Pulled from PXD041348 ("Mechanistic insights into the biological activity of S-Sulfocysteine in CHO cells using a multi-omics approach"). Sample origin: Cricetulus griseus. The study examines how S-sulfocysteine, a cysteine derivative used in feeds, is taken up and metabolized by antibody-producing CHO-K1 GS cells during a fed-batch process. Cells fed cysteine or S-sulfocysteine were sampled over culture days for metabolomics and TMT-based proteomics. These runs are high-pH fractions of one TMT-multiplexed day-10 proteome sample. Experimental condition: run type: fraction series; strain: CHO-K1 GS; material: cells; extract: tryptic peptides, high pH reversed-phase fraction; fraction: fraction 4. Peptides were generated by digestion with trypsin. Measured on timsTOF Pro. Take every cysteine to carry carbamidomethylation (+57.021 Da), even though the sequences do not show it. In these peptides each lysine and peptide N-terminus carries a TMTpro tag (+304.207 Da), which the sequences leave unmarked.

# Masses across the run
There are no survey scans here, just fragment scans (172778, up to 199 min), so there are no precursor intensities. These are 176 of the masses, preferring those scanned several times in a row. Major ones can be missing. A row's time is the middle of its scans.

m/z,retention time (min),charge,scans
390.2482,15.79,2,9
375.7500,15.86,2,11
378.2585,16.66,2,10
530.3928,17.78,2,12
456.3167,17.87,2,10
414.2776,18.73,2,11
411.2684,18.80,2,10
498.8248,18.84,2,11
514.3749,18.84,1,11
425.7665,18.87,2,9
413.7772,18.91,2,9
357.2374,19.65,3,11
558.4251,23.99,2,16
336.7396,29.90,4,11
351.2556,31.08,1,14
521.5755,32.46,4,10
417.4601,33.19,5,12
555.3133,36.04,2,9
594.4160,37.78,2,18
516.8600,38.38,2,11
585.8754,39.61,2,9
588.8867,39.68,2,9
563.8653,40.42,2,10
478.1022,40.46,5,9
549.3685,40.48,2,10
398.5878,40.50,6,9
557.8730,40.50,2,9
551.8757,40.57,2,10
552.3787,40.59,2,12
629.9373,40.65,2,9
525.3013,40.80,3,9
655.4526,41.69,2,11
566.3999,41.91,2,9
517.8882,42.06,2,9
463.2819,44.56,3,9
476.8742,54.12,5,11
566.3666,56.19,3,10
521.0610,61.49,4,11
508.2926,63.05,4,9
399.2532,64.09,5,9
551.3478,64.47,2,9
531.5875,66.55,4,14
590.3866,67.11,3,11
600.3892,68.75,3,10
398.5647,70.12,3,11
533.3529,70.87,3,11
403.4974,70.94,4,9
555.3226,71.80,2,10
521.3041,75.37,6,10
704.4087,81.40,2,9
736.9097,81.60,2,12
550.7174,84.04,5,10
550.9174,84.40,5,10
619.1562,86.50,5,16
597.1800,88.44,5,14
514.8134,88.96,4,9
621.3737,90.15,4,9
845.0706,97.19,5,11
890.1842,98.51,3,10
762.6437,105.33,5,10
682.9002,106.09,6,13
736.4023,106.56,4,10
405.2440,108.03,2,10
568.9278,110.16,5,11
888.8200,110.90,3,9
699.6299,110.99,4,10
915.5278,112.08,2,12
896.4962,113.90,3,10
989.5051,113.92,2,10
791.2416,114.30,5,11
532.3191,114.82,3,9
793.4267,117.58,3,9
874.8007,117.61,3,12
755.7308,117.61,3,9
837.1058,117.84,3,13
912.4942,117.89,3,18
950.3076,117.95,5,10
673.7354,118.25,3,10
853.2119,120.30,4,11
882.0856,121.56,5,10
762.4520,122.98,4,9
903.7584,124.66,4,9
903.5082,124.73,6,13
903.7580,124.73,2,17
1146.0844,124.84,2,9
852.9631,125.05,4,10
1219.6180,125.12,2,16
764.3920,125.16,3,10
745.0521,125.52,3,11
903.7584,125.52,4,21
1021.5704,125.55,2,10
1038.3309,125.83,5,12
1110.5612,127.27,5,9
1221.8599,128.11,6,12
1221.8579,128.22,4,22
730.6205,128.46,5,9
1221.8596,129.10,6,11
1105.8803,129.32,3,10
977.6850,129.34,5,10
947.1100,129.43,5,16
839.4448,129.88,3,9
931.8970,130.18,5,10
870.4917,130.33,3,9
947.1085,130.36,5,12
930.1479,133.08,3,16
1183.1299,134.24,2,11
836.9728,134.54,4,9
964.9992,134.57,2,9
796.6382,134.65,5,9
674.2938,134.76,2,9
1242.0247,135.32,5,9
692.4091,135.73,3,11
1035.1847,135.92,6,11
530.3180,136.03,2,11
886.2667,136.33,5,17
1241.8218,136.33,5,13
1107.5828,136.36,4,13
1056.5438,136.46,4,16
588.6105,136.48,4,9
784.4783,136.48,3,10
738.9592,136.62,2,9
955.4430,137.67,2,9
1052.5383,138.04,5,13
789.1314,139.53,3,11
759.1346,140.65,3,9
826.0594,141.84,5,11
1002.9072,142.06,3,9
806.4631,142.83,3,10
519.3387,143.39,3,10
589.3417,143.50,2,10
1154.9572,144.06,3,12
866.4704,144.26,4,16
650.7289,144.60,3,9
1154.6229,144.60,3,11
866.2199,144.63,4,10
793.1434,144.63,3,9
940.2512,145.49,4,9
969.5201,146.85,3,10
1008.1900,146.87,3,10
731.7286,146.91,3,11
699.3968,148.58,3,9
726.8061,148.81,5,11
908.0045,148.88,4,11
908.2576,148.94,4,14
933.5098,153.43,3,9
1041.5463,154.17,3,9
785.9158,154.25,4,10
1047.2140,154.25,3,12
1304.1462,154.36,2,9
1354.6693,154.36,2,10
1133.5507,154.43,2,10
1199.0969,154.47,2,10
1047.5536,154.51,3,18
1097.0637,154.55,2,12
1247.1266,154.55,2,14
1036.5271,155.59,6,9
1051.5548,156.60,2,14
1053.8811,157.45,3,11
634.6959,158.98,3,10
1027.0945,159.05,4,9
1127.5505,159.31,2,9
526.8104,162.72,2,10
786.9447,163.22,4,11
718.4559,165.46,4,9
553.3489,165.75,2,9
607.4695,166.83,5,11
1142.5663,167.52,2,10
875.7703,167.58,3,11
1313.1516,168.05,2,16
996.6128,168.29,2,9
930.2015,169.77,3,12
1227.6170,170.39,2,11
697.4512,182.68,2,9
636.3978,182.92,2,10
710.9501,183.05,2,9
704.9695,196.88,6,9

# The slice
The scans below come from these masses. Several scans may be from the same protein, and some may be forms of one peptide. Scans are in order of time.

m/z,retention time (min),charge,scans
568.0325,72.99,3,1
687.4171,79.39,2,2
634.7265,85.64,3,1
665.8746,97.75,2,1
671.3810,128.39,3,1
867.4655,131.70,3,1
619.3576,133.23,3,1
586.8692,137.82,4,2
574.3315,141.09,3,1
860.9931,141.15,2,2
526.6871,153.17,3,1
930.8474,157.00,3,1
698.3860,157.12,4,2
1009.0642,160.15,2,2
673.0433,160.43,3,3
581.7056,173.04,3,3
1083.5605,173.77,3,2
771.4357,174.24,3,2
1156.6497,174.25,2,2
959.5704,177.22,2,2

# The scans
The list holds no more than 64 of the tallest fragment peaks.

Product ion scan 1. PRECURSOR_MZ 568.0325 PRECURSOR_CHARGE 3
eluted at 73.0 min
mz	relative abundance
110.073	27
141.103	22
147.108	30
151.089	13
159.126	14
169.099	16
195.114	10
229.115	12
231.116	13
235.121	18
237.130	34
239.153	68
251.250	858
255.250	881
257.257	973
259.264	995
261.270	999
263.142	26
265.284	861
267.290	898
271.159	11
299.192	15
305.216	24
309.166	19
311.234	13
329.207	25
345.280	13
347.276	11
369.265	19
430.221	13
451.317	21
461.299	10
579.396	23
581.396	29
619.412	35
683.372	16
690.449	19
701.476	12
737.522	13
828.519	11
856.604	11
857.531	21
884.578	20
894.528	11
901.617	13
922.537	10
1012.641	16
Peak labels: 451.317 is y1 +K | 619.412 is y3 +PA | 690.449 is y4 +A | 737.522 is b1 +K | 369.265 is b1^2+ | 884.578 is b2 +F | 1012.641 is b3 +Q | 856.604 is a2 | 305.216 is whole tag
Interpretation: KFQAPAK
How sure: high
Runners-up: none close
Protein: LIM domain and actin binding 1 (Lima1, G3HX69)

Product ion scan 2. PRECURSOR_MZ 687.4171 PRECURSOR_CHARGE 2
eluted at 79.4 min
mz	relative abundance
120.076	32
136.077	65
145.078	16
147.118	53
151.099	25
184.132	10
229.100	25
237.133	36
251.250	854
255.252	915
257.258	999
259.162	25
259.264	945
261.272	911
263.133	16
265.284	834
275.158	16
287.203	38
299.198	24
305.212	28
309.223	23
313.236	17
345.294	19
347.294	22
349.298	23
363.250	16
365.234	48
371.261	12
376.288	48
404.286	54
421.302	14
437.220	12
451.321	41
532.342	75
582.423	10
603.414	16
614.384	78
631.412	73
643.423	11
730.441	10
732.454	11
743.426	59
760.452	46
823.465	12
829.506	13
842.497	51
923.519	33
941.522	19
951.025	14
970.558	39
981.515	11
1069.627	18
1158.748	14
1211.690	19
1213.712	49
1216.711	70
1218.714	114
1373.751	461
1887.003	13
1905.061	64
Peak labels: none made
Interpretation: unidentified

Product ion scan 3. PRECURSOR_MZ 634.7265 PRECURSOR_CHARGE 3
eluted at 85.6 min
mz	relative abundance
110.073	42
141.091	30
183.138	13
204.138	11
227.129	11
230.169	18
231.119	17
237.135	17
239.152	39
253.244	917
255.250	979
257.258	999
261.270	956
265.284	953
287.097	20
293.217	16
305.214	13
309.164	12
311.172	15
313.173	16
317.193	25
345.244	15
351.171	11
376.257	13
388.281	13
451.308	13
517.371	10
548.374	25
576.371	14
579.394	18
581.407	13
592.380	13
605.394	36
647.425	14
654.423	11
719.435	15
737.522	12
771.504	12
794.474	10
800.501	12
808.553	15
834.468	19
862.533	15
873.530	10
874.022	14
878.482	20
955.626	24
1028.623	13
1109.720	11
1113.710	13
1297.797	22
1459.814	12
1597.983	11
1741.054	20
Peak labels: 548.374 is y2 +PK | 605.394 is y3 +G | 719.435 is y4 +N | 834.468 is y5 +D | 737.522 is b1 +K | 808.553 is b2 +A | 955.626 is b3 +F | 592.380 is b5^2+ +LD | 1297.797 is b6 +N | 305.214 is whole tag
Interpretation: KAFLDNGPK
How sure: high
Runners-up: none close
Protein: Eukaryotic translation initiation factor 4 gamma 2 (Eif4g2, A0A9J7FQD8)

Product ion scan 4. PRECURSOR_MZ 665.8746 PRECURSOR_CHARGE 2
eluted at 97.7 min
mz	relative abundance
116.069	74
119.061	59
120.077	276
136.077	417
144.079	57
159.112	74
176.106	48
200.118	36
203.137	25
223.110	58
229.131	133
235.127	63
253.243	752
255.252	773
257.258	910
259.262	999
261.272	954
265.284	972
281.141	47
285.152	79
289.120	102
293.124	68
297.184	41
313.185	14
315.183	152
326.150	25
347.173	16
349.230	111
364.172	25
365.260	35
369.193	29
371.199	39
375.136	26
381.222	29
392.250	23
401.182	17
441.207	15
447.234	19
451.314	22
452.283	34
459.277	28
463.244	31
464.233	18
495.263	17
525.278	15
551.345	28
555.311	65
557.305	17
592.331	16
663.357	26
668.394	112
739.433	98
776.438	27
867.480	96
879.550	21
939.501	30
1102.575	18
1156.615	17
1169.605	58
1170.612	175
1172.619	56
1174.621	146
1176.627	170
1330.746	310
Peak labels: 592.331 is y5 | 663.357 is y6 +A | 776.438 is y7 +L | 939.501 is y8 +Y | 392.250 is b1 +S | 555.311 is b2 +Y | 668.394 is b3 +L | 739.433 is b4 +A | 867.480 is b5 +Q | 1156.615 is b8 +FAA | 229.131 is y2-NH3 | 447.234 is y4-NH3 | 1330.746 is p | 136.077 is imm Y
Interpretation: SYLAQFAAR
How sure: high
Runners-up: none close
Protein: Eukaryotic translation initiation factor 4 gamma 2 (Eif4g2, A0A9J7FQD8)

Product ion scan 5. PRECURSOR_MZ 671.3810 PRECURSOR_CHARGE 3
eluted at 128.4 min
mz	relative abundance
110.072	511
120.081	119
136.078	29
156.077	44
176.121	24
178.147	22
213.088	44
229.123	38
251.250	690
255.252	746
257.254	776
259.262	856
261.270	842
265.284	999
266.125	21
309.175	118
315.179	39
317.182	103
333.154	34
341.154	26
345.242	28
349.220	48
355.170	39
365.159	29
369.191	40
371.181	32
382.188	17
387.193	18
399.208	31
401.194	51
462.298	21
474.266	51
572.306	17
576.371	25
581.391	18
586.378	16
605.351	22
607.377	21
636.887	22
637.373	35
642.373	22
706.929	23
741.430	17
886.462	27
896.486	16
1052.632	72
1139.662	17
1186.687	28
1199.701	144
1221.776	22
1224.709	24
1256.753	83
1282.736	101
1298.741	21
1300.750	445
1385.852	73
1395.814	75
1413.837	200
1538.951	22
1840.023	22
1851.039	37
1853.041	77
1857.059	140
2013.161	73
Peak labels: none made
Interpretation: no reliable match

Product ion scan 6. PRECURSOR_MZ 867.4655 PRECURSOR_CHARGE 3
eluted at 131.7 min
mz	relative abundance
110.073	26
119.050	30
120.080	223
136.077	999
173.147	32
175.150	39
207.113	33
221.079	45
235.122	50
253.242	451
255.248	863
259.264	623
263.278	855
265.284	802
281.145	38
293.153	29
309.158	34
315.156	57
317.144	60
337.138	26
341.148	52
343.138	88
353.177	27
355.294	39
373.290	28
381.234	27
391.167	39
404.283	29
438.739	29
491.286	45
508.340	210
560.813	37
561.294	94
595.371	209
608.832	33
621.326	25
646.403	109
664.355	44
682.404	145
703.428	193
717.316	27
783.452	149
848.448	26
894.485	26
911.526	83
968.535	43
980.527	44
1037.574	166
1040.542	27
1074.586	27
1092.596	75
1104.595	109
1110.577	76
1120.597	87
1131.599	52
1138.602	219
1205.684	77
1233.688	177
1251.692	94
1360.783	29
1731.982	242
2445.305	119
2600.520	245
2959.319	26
Peak labels: 508.340 is y2 +GK | 595.371 is y3 +S | 682.404 is y4 +S | 783.452 is y5 +T | 911.526 is y6 +Q | 968.535 is y7 +G | 1131.599 is y8 +Y | 404.283 is b1 +V | 646.403 is b3 +LE | 703.428 is b4 +G | 980.527 is b6 +YN | 1037.574 is b7 +G | 1138.602 is b8 +T | 1251.692 is b9 +I | 894.485 is y6-NH3 | 1120.597 is b8-H2O | 1233.688 is b9-H2O | 317.144 is internal QTS | 120.080 is imm F | 136.077 is imm Y
Interpretation: VLEGYNGTIFAYGQTSSGK
How sure: very high
Runners-up: none close
Protein: Kinesin-like protein (H671_3g9463, A0A061IA72)

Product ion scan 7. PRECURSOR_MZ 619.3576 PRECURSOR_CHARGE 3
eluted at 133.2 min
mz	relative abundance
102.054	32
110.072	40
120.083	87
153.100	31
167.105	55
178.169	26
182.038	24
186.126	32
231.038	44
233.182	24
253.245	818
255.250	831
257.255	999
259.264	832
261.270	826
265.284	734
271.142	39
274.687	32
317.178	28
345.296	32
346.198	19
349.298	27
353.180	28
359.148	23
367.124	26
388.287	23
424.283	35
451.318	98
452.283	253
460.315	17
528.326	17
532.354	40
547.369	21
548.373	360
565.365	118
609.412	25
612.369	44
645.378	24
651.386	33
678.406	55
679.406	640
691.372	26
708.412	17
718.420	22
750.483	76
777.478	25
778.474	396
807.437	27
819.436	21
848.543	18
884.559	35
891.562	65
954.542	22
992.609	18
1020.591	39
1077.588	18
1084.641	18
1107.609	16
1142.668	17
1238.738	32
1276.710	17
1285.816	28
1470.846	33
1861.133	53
Peak labels: 451.318 is y1 +K | 548.373 is y2 +P | 274.687 is y2^2+ | 708.412 is y3 +C | 452.283 is b1 +F | 565.365 is b2 +L | 679.406 is b3 +N | 778.474 is b4 +V | 891.562 is b5 +L | 1020.591 is b6 +E | 691.372 is y3-NH3 | 346.198 is y3-NH3^2+ | 819.436 is y4-NH3 | 424.283 is a1 | 750.483 is a4 | 992.609 is a6 | 102.054 is imm E | 120.083 is imm F
Interpretation: FLNVLEQCPK
How sure: very high
Runners-up: none close
Protein: Eukaryotic translation initiation factor 4 gamma 2 (Eif4g2, A0A9J7FQD8)

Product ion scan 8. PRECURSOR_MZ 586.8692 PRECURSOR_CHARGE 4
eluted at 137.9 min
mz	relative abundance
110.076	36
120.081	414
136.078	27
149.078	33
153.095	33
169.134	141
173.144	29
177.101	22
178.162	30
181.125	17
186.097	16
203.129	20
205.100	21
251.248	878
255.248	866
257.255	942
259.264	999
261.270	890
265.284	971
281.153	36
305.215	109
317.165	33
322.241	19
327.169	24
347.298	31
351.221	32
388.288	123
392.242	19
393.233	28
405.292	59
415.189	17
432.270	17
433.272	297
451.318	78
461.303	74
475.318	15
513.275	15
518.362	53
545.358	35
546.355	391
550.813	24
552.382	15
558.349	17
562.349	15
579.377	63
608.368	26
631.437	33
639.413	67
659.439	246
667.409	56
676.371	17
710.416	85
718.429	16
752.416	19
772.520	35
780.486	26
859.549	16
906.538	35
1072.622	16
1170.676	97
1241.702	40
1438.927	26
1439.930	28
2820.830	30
Peak labels: 451.318 is y1 +K | 579.377 is y2 +Q | 710.416 is y3 +M | 906.538 is y5 +PV | 433.272 is b1 +Q | 546.355 is b2 +L | 659.439 is b3 +L | 772.520 is b4 +L | 859.549 is b5 +S | 1438.927 is b7 +FK | 562.349 is y2-NH3 | 518.362 is a2 | 120.081 is imm F | 305.215 is whole tag | 1439.930 is b7 isotope
Interpretation: QLLLSFKPVMQK
How sure: very high
Runners-up: none close
Protein: Eukaryotic translation initiation factor 4 gamma 2 (Eif4g2, A0A9J7FQD8)

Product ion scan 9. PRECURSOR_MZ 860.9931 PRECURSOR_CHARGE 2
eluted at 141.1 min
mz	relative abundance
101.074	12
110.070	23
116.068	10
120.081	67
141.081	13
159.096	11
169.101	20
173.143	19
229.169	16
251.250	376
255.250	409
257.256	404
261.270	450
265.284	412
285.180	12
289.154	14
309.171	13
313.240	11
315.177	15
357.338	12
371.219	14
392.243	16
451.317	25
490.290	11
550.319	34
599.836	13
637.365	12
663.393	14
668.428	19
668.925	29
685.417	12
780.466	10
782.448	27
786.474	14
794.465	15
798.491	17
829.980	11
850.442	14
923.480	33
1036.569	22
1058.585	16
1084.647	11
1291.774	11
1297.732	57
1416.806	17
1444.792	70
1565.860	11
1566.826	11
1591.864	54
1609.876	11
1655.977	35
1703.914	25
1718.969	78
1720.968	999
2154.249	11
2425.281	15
Peak labels: 451.317 is y1 +K | 685.417 is y3 +FS | 798.491 is y4 +I | 1058.585 is y6 +ME | 392.243 is b1 +S | 550.319 is b3 +SA | 663.393 is b4 +I | 923.480 is b6 +ME | 1036.569 is b7 +I | 1720.968 is p | 120.081 is imm F
Interpretation: SSAIMEIFSK
How sure: high
Runners-up: none close
Protein: LIM domain and actin binding 1 (Lima1, G3HX69)

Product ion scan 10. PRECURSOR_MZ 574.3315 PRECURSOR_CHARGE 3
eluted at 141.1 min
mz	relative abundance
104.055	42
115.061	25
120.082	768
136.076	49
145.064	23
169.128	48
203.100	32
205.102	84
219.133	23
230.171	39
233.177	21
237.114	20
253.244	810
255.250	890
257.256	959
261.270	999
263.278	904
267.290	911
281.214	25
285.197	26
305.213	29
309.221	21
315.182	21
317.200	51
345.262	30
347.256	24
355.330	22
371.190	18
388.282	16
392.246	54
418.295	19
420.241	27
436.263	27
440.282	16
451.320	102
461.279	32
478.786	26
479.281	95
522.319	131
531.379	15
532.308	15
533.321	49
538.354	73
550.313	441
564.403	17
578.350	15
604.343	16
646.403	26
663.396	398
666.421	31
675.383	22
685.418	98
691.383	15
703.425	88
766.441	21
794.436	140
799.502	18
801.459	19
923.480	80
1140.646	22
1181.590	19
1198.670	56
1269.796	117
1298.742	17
The same neutral mass as scan 9, in a different charge state and at about the same time. Recurring here: scan 9's b1, b3, b4, b6, y1 and y3.
Peak labels: 451.320 is y1 +K | 538.354 is y2 +S | 685.418 is y3 +F | 392.246 is b1 +S | 479.281 is b2 +S | 550.313 is b3 +A | 663.396 is b4 +I | 794.436 is b5 +M | 923.480 is b6 +E | 532.308 is b3-H2O | 522.319 is a3 | 766.441 is a5 | 104.055 is imm M | 120.082 is imm F | 305.213 is whole tag
Interpretation: SSAIMEIFSK
How sure: very high
Runners-up: none close
Protein: LIM domain and actin binding 1 (Lima1, G3HX69)

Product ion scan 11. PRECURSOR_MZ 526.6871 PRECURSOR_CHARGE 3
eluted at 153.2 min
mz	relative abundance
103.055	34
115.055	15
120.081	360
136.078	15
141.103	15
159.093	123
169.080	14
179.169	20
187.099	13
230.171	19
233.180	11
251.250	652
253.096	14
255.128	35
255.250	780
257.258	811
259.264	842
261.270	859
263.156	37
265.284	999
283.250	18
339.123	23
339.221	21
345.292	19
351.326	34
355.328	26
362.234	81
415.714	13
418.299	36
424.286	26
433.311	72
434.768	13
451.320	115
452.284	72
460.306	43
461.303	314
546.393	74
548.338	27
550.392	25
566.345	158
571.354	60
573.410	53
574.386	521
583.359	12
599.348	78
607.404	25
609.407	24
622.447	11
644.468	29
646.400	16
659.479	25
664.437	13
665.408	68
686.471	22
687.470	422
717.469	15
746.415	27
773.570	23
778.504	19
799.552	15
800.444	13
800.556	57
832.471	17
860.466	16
Peak labels: 451.320 is y1 +K | 566.345 is y2 +D | 665.408 is y3 +V | 778.504 is y4 +I | 362.234 is b1 +G | 461.303 is b2 +V | 574.386 is b3 +I | 687.470 is b4 +L | 800.556 is b5 +L | 548.338 is y2-H2O | 433.311 is a2 | 546.393 is a3 | 659.479 is a4
Interpretation: GVILLIVDK
How sure: very high
Runners-up: none close
Protein: Eukaryotic translation initiation factor 4 gamma 2 (Eif4g2, A0A9J7FQD8)

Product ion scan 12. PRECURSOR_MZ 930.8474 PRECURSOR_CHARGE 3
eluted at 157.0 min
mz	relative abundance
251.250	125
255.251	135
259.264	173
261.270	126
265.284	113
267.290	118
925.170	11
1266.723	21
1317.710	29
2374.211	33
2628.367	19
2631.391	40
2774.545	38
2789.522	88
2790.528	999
Peak labels: 1266.723 is y8 | 925.170 is p-NH3^3+ | 2790.528 is p
Interpretation: INASMLAQYIDRPVCFVGK
How sure: low
Runners-up: none close
Protein: Replication protein A 14 kDa subunit (Rpa3, G3HJH9), if the peptide is right

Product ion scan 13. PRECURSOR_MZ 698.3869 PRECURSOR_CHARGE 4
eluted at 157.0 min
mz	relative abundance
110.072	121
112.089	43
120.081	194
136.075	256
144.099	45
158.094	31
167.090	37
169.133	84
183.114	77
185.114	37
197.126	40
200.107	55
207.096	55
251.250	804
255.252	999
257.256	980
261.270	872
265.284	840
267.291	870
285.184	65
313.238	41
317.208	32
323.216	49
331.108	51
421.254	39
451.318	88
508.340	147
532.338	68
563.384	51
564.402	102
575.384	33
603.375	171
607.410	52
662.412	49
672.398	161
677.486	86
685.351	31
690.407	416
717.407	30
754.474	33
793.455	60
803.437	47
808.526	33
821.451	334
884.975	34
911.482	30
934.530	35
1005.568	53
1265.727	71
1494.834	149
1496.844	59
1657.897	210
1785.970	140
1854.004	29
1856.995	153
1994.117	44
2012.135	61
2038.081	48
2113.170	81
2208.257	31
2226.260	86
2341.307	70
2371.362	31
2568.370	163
Peak labels: 451.318 is y1 +K | 508.340 is y2 +G | 607.410 is y3 +V | 754.474 is y4 +F | 1494.834 is y10 | 1657.897 is y11 +Y | 1785.970 is y12 +Q | 1856.995 is y13 +A | 532.338 is b2 +IN | 603.375 is b3 +A | 690.407 is b4 +S | 821.451 is b5 +M | 934.530 is b6 +L | 1005.568 is b7 +A | 884.975 is y12-NH3^2+ | 672.398 is b4-H2O | 803.437 is b5-H2O | 575.384 is a3 | 662.412 is a4 | 793.455 is a5 | 120.081 is imm F | 136.075 is imm Y
Interpretation: INASMLAQYIDRPVCFVGK
How sure: very high
Runners-up: none close
Protein: Replication protein A 14 kDa subunit (Rpa3, G3HJH9)

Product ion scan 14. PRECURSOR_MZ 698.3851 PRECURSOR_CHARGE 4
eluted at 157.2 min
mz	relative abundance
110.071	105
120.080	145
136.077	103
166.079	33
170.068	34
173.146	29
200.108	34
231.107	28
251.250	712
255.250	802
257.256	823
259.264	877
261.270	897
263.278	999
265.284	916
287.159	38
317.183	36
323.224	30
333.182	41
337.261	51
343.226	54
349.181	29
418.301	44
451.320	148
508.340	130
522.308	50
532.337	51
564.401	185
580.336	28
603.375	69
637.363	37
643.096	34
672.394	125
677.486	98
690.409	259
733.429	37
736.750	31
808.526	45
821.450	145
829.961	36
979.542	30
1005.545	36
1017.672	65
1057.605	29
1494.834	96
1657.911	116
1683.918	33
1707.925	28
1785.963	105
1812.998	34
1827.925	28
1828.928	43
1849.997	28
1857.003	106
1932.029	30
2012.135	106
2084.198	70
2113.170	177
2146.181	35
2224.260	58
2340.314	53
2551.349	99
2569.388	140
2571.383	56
Same precursor as scan 13 and at about the same time. Shared peaks include scan 13's b4, b5, y1, y2, y10, y11, y12 and y13.
Peak labels: 451.320 is y1 +K | 508.340 is y2 +G | 1494.834 is y10 | 1657.911 is y11 +Y | 1785.963 is y12 +Q | 1857.003 is y13 +A | 418.301 is b1 +I | 532.337 is b2 +N | 603.375 is b3 +A | 690.409 is b4 +S | 821.450 is b5 +M | 672.394 is b4-H2O | 120.080 is imm F | 136.077 is imm Y
Interpretation: INASMLAQYIDRPVCFVGK
How sure: very high
Runners-up: none close
Protein: Replication protein A 14 kDa subunit (Rpa3, G3HJH9)

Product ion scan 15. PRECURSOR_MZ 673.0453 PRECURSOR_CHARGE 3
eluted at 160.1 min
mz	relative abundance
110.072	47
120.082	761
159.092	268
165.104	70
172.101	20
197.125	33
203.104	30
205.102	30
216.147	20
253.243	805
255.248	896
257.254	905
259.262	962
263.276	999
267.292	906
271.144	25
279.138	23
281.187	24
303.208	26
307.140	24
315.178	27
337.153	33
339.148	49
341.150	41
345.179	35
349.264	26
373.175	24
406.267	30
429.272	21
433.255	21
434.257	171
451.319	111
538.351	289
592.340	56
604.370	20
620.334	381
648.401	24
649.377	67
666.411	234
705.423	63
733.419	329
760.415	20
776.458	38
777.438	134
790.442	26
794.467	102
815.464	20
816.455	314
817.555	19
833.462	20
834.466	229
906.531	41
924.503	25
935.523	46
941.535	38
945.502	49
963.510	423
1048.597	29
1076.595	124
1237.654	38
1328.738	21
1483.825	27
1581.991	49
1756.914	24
Peak labels: 451.319 is y1 +K | 538.351 is y2 +S | 666.411 is y3 +Q | 794.467 is y4 +Q | 941.535 is y5 +F | 592.340 is y7^2+ +EL | 434.257 is b1 +E | 620.334 is b2 +W | 733.419 is b3 +L | 834.466 is b4 +T | 963.510 is b5 +E | 1076.595 is b6 +L | 648.401 is y3-H2O | 649.377 is y3-NH3 | 776.458 is y4-H2O | 777.438 is y4-NH3 | 924.503 is y5-NH3 | 816.455 is b4-H2O | 945.502 is b5-H2O | 705.423 is a3 | 1048.597 is a6 | 120.082 is imm F | 159.092 is imm W
Interpretation: EWLTELFQQSK
How sure: very high
Runners-up: none close
Protein: Eukaryotic translation initiation factor 4 gamma 2 (Eif4g2, A0A9J7FQD8)

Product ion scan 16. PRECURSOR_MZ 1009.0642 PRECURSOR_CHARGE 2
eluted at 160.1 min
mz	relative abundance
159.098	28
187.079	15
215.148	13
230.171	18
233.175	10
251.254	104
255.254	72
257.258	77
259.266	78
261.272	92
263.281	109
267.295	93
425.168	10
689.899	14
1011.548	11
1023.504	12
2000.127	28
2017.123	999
Peak labels: 2017.123 is p
Interpretation: EWLTELFQQSK
How sure: low
Runners-up: none close
Protein: Eukaryotic translation initiation factor 4 gamma 2 (Eif4g2, A0A9J7FQD8), if the peptide is right

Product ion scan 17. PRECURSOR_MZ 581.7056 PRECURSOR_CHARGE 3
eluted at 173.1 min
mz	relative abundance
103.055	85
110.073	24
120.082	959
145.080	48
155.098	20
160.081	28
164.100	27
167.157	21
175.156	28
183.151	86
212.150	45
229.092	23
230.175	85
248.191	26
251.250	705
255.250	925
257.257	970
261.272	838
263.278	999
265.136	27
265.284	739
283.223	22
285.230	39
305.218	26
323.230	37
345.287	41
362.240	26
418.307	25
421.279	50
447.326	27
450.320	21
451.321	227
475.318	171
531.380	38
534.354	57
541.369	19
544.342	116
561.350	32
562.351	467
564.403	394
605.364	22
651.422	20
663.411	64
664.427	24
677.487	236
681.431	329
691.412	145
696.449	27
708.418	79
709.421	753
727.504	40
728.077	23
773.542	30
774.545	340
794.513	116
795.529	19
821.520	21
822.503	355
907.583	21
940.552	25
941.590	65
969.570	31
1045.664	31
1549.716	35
Peak labels: 451.321 is y1 +K | 564.403 is y2 +L | 677.487 is y3 +L | 774.545 is y4 +P | 362.240 is b1 +G | 475.318 is b2 +L | 562.351 is b3 +S | 709.421 is b4 +F | 822.503 is b5 +L | 969.570 is b6 +F | 544.342 is b3-H2O | 691.412 is b4-H2O | 447.326 is a2 | 534.354 is a3 | 794.513 is a5 | 120.082 is imm F
Interpretation: GLSFLFPLLK
How sure: very high
Runners-up: none close
Protein: Eukaryotic translation initiation factor 4 gamma 2 (Eif4g2, A0A9J7FQD8)

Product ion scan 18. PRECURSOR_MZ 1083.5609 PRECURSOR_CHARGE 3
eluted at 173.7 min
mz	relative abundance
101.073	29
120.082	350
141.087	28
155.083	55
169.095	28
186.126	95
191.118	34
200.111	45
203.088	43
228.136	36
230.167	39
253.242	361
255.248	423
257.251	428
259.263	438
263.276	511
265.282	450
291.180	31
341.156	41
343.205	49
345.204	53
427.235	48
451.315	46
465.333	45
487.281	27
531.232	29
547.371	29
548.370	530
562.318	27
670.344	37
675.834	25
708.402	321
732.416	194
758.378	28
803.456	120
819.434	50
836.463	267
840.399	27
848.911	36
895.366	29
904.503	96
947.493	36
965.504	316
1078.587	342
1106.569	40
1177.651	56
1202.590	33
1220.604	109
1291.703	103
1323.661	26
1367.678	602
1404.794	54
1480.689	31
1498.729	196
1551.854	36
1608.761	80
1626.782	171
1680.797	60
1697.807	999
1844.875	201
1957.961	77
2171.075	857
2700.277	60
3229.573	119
Against scan 7, the neutral mass is about 1392.61 Da heavier. Shared peaks include that scan's y1, y2 and y3. Moved by the same mass: that scan's b1 to 1844.875 (b14 here), b2 to 1957.961 (b15 here), b4 to 2171.075 (b17 here).
Peak labels: 451.315 is y1 +K | 548.370 is y2 +P | 708.402 is y3 +C | 836.463 is y4 +Q | 965.504 is y5 +E | 1078.587 is y6 +L | 1177.651 is y7 +V | 1291.703 is y8 +N | 1404.794 is y9 +L | 1551.854 is y10 +F | 562.318 is b2 +QE | 732.416 is b4 +GI | 803.456 is b5 +A | 904.503 is b6 +T | 1106.569 is b8 +SD | 1220.604 is b9 +N | 1367.678 is b10 +F | 1498.729 is b11 +M | 1626.782 is b12 +Q | 1697.807 is b13 +A | 1844.875 is b14 +F | 1957.961 is b15 +L | 2171.075 is b17 +NV | 819.434 is y4-NH3 | 947.493 is y5-H2O | 1202.590 is b9-H2O | 1480.689 is b11-H2O | 1608.761 is b12-H2O | 1680.797 is b13-NH3 | 228.136 is internal LN | 120.082 is imm F
Interpretation: QEGIATSDNFMQAFLNVLEQCPK
How sure: very high
Runners-up: none close
Protein: Eukaryotic translation initiation factor 4 gamma 2 (Eif4g2, A0A9J7FQD8)

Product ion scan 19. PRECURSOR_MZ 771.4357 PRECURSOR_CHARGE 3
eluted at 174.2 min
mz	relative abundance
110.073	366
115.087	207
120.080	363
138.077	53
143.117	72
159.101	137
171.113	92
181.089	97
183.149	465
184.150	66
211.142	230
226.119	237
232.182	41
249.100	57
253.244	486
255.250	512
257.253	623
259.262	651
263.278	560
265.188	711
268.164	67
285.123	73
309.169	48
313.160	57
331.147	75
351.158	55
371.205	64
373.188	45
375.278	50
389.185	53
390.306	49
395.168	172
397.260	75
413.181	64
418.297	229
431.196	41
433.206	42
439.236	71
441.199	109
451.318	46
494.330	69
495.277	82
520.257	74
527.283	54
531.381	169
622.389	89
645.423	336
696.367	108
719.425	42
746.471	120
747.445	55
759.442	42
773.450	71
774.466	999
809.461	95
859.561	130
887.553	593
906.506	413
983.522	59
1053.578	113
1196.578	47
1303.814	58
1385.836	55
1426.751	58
Peak labels: 285.123 is y2 +HE | 413.181 is y3 +Q | 696.367 is y6 +GLI | 809.461 is y7 +L | 906.506 is y8 +P | 1053.578 is y9 +F | 527.283 is y9^2+ | 418.297 is b1 +I | 531.381 is b2 +I | 645.423 is b3 +N | 774.466 is b4 +E | 887.553 is b5 +L | 395.168 is y3-H2O | 390.306 is a1 | 746.471 is a4 | 859.561 is a5 | 268.164 is internal PLG | 373.188 is internal PQF | 494.330 is internal PLGLI | 520.257 is internal PQFF | 622.389 is internal PLGLIQ | 110.073 is imm H | 120.080 is imm F
Interpretation: IINELPQFFPLGLIQHE
How sure: very high
Runners-up: none close
Protein: Replication protein A 14 kDa subunit (Rpa3, G3HJH9)

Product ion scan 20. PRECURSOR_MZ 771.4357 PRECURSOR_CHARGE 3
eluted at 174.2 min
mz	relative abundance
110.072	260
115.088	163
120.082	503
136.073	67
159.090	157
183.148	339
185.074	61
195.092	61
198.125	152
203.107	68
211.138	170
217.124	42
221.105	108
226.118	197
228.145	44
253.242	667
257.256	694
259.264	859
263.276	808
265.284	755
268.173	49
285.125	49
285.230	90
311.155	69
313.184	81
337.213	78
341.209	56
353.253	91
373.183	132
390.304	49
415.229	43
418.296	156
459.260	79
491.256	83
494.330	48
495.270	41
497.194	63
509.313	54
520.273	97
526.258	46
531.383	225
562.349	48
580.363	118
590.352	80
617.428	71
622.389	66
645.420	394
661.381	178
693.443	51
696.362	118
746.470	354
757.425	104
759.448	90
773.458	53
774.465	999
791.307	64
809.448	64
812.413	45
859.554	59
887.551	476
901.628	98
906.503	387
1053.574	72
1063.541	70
Same precursor as scan 19 and at about the same time. The peaks in common include that scan's b3, b4, b5, y2, y6, y7, y8 and y9.
Peak labels: 285.125 is y2 +HE | 526.258 is y4 +IQ | 696.362 is y6 +GL | 809.448 is y7 +L | 906.503 is y8 +P | 1053.574 is y9 +F | 418.296 is b1 +I | 531.383 is b2 +I | 645.420 is b3 +N | 774.465 is b4 +E | 887.551 is b5 +L | 390.304 is a1 | 617.428 is a3 | 746.470 is a4 | 859.554 is a5 | 373.183 is internal PQF | 415.229 is internal FPLG | 494.330 is internal PLGLI | 622.389 is internal PLGLIQ | 110.072 is imm H | 120.082 is imm F
Interpretation: IINELPQFFPLGLIQHE
How sure: very high
Runners-up: none close
Protein: Replication protein A 14 kDa subunit (Rpa3, G3HJH9)

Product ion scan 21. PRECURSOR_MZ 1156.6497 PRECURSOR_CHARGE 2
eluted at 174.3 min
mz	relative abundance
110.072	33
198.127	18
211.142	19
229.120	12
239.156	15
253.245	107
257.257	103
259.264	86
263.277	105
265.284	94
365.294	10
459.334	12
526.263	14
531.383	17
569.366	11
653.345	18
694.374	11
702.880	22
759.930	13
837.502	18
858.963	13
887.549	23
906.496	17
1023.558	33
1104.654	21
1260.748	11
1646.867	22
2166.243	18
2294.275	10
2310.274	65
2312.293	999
The same neutral mass as scan 19, in a different charge state and at about the same time. Recurring here: scan 19's b2, b5 and y8.
Peak labels: 526.263 is y4 | 906.496 is y8 | 531.383 is b2 +II | 887.549 is b5 +NEL | 2312.293 is p | 110.072 is imm H
Interpretation: IINELPQFFPLGLIQHE
How sure: high
Runners-up: none close
Protein: Replication protein A 14 kDa subunit (Rpa3, G3HJH9)

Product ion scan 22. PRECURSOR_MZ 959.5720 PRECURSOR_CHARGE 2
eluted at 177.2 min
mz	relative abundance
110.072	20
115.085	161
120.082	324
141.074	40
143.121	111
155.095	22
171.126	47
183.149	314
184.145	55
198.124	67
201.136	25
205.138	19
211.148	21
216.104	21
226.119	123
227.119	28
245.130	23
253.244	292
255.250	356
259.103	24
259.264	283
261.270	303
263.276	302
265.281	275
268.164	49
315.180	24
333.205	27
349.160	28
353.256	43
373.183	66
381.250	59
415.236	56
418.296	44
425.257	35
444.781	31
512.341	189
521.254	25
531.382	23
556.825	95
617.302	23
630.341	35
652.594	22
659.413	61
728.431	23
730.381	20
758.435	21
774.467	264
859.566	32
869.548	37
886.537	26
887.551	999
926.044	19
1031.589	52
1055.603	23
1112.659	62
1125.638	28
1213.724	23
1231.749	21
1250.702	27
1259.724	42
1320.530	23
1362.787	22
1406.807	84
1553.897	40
Compared with scan 21, this peptide measures about 394.16 Da lighter. Shared peaks include scan 21's b2 and b5. Shifted by that mass: scan 21's y8 to 512.341 (y5 here).
Peak labels: 512.341 is y5 | 659.413 is y6 +F | 1031.589 is y9 +PQF | 418.296 is b1 +I | 531.382 is b2 +I | 774.467 is b4 +NE | 887.551 is b5 +L | 1112.659 is b7 +PQ | 1259.724 is b8 +F | 1406.807 is b9 +F | 869.548 is b5-H2O | 268.164 is internal PLG | 373.183 is internal PQF | 381.250 is internal PLGL | 415.236 is internal FPLG | 120.082 is imm F
Interpretation: IINELPQFFPLGLI
How sure: very high
Runners-up: none close
Protein: Replication protein A 14 kDa subunit (Rpa3, G3HJH9)

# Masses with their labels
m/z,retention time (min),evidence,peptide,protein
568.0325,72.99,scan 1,KFQAPAK,Lima1
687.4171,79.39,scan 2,no label,-
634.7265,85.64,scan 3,KAFLDNGPK,Eif4g2
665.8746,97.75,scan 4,SYLAQFAAR,Eif4g2
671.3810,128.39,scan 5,no label,-
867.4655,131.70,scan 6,VLEGYNGTIFAYGQTSSGK,Kinesin-like protein (A0A061IA72)
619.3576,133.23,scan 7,FLNVLEQCPK,Eif4g2
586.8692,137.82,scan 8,QLLLSFKPVMQK,Eif4g2
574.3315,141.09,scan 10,SSAIMEIFSK,Lima1
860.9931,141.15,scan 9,SSAIMEIFSK,Lima1
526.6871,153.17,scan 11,GVILLIVDK,Eif4g2
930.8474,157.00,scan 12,INASMLAQYIDRPVCFVGK (uncertain),"Rpa3, if the peptide is right"
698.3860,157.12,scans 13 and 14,INASMLAQYIDRPVCFVGK,Rpa3
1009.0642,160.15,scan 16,EWLTELFQQSK (uncertain),"Eif4g2, if the peptide is right"
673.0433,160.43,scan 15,EWLTELFQQSK,Eif4g2
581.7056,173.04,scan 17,GLSFLFPLLK,Eif4g2
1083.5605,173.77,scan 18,QEGIATSDNFMQAFLNVLEQCPK,Eif4g2
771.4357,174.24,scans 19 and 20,IINELPQFFPLGLIQHE,Rpa3
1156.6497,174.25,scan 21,IINELPQFFPLGLIQHE,Rpa3
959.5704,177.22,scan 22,IINELPQFFPLGLI,Rpa3

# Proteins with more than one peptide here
- Scans 1, 9 and 10: 2 peptides of LIM domain and actin binding 1 (Lima1, G3HX69). These scans cover residues 31-40 and 381-387 of its 759 residues.
- Scans 3, 4, 7, 8, 11, 15, 17 and 18: 8 peptides of Eukaryotic translation initiation factor 4 gamma 2 (Eif4g2, A0A9J7FQD8). These scans cover residues 149-157, 349-357, 644-666, 676-684, 723-733, 758-767 and 842-853 of its 942 residues. Scan 16 may belong here too.
- Scans 13, 14, 19, 20, 21 and 22: 3 peptides of Replication protein A 14 kDa subunit (Rpa3, G3HJH9). These scans cover residues 12-30 and 105-121 of its 121 residues. Scan 12 may belong here too.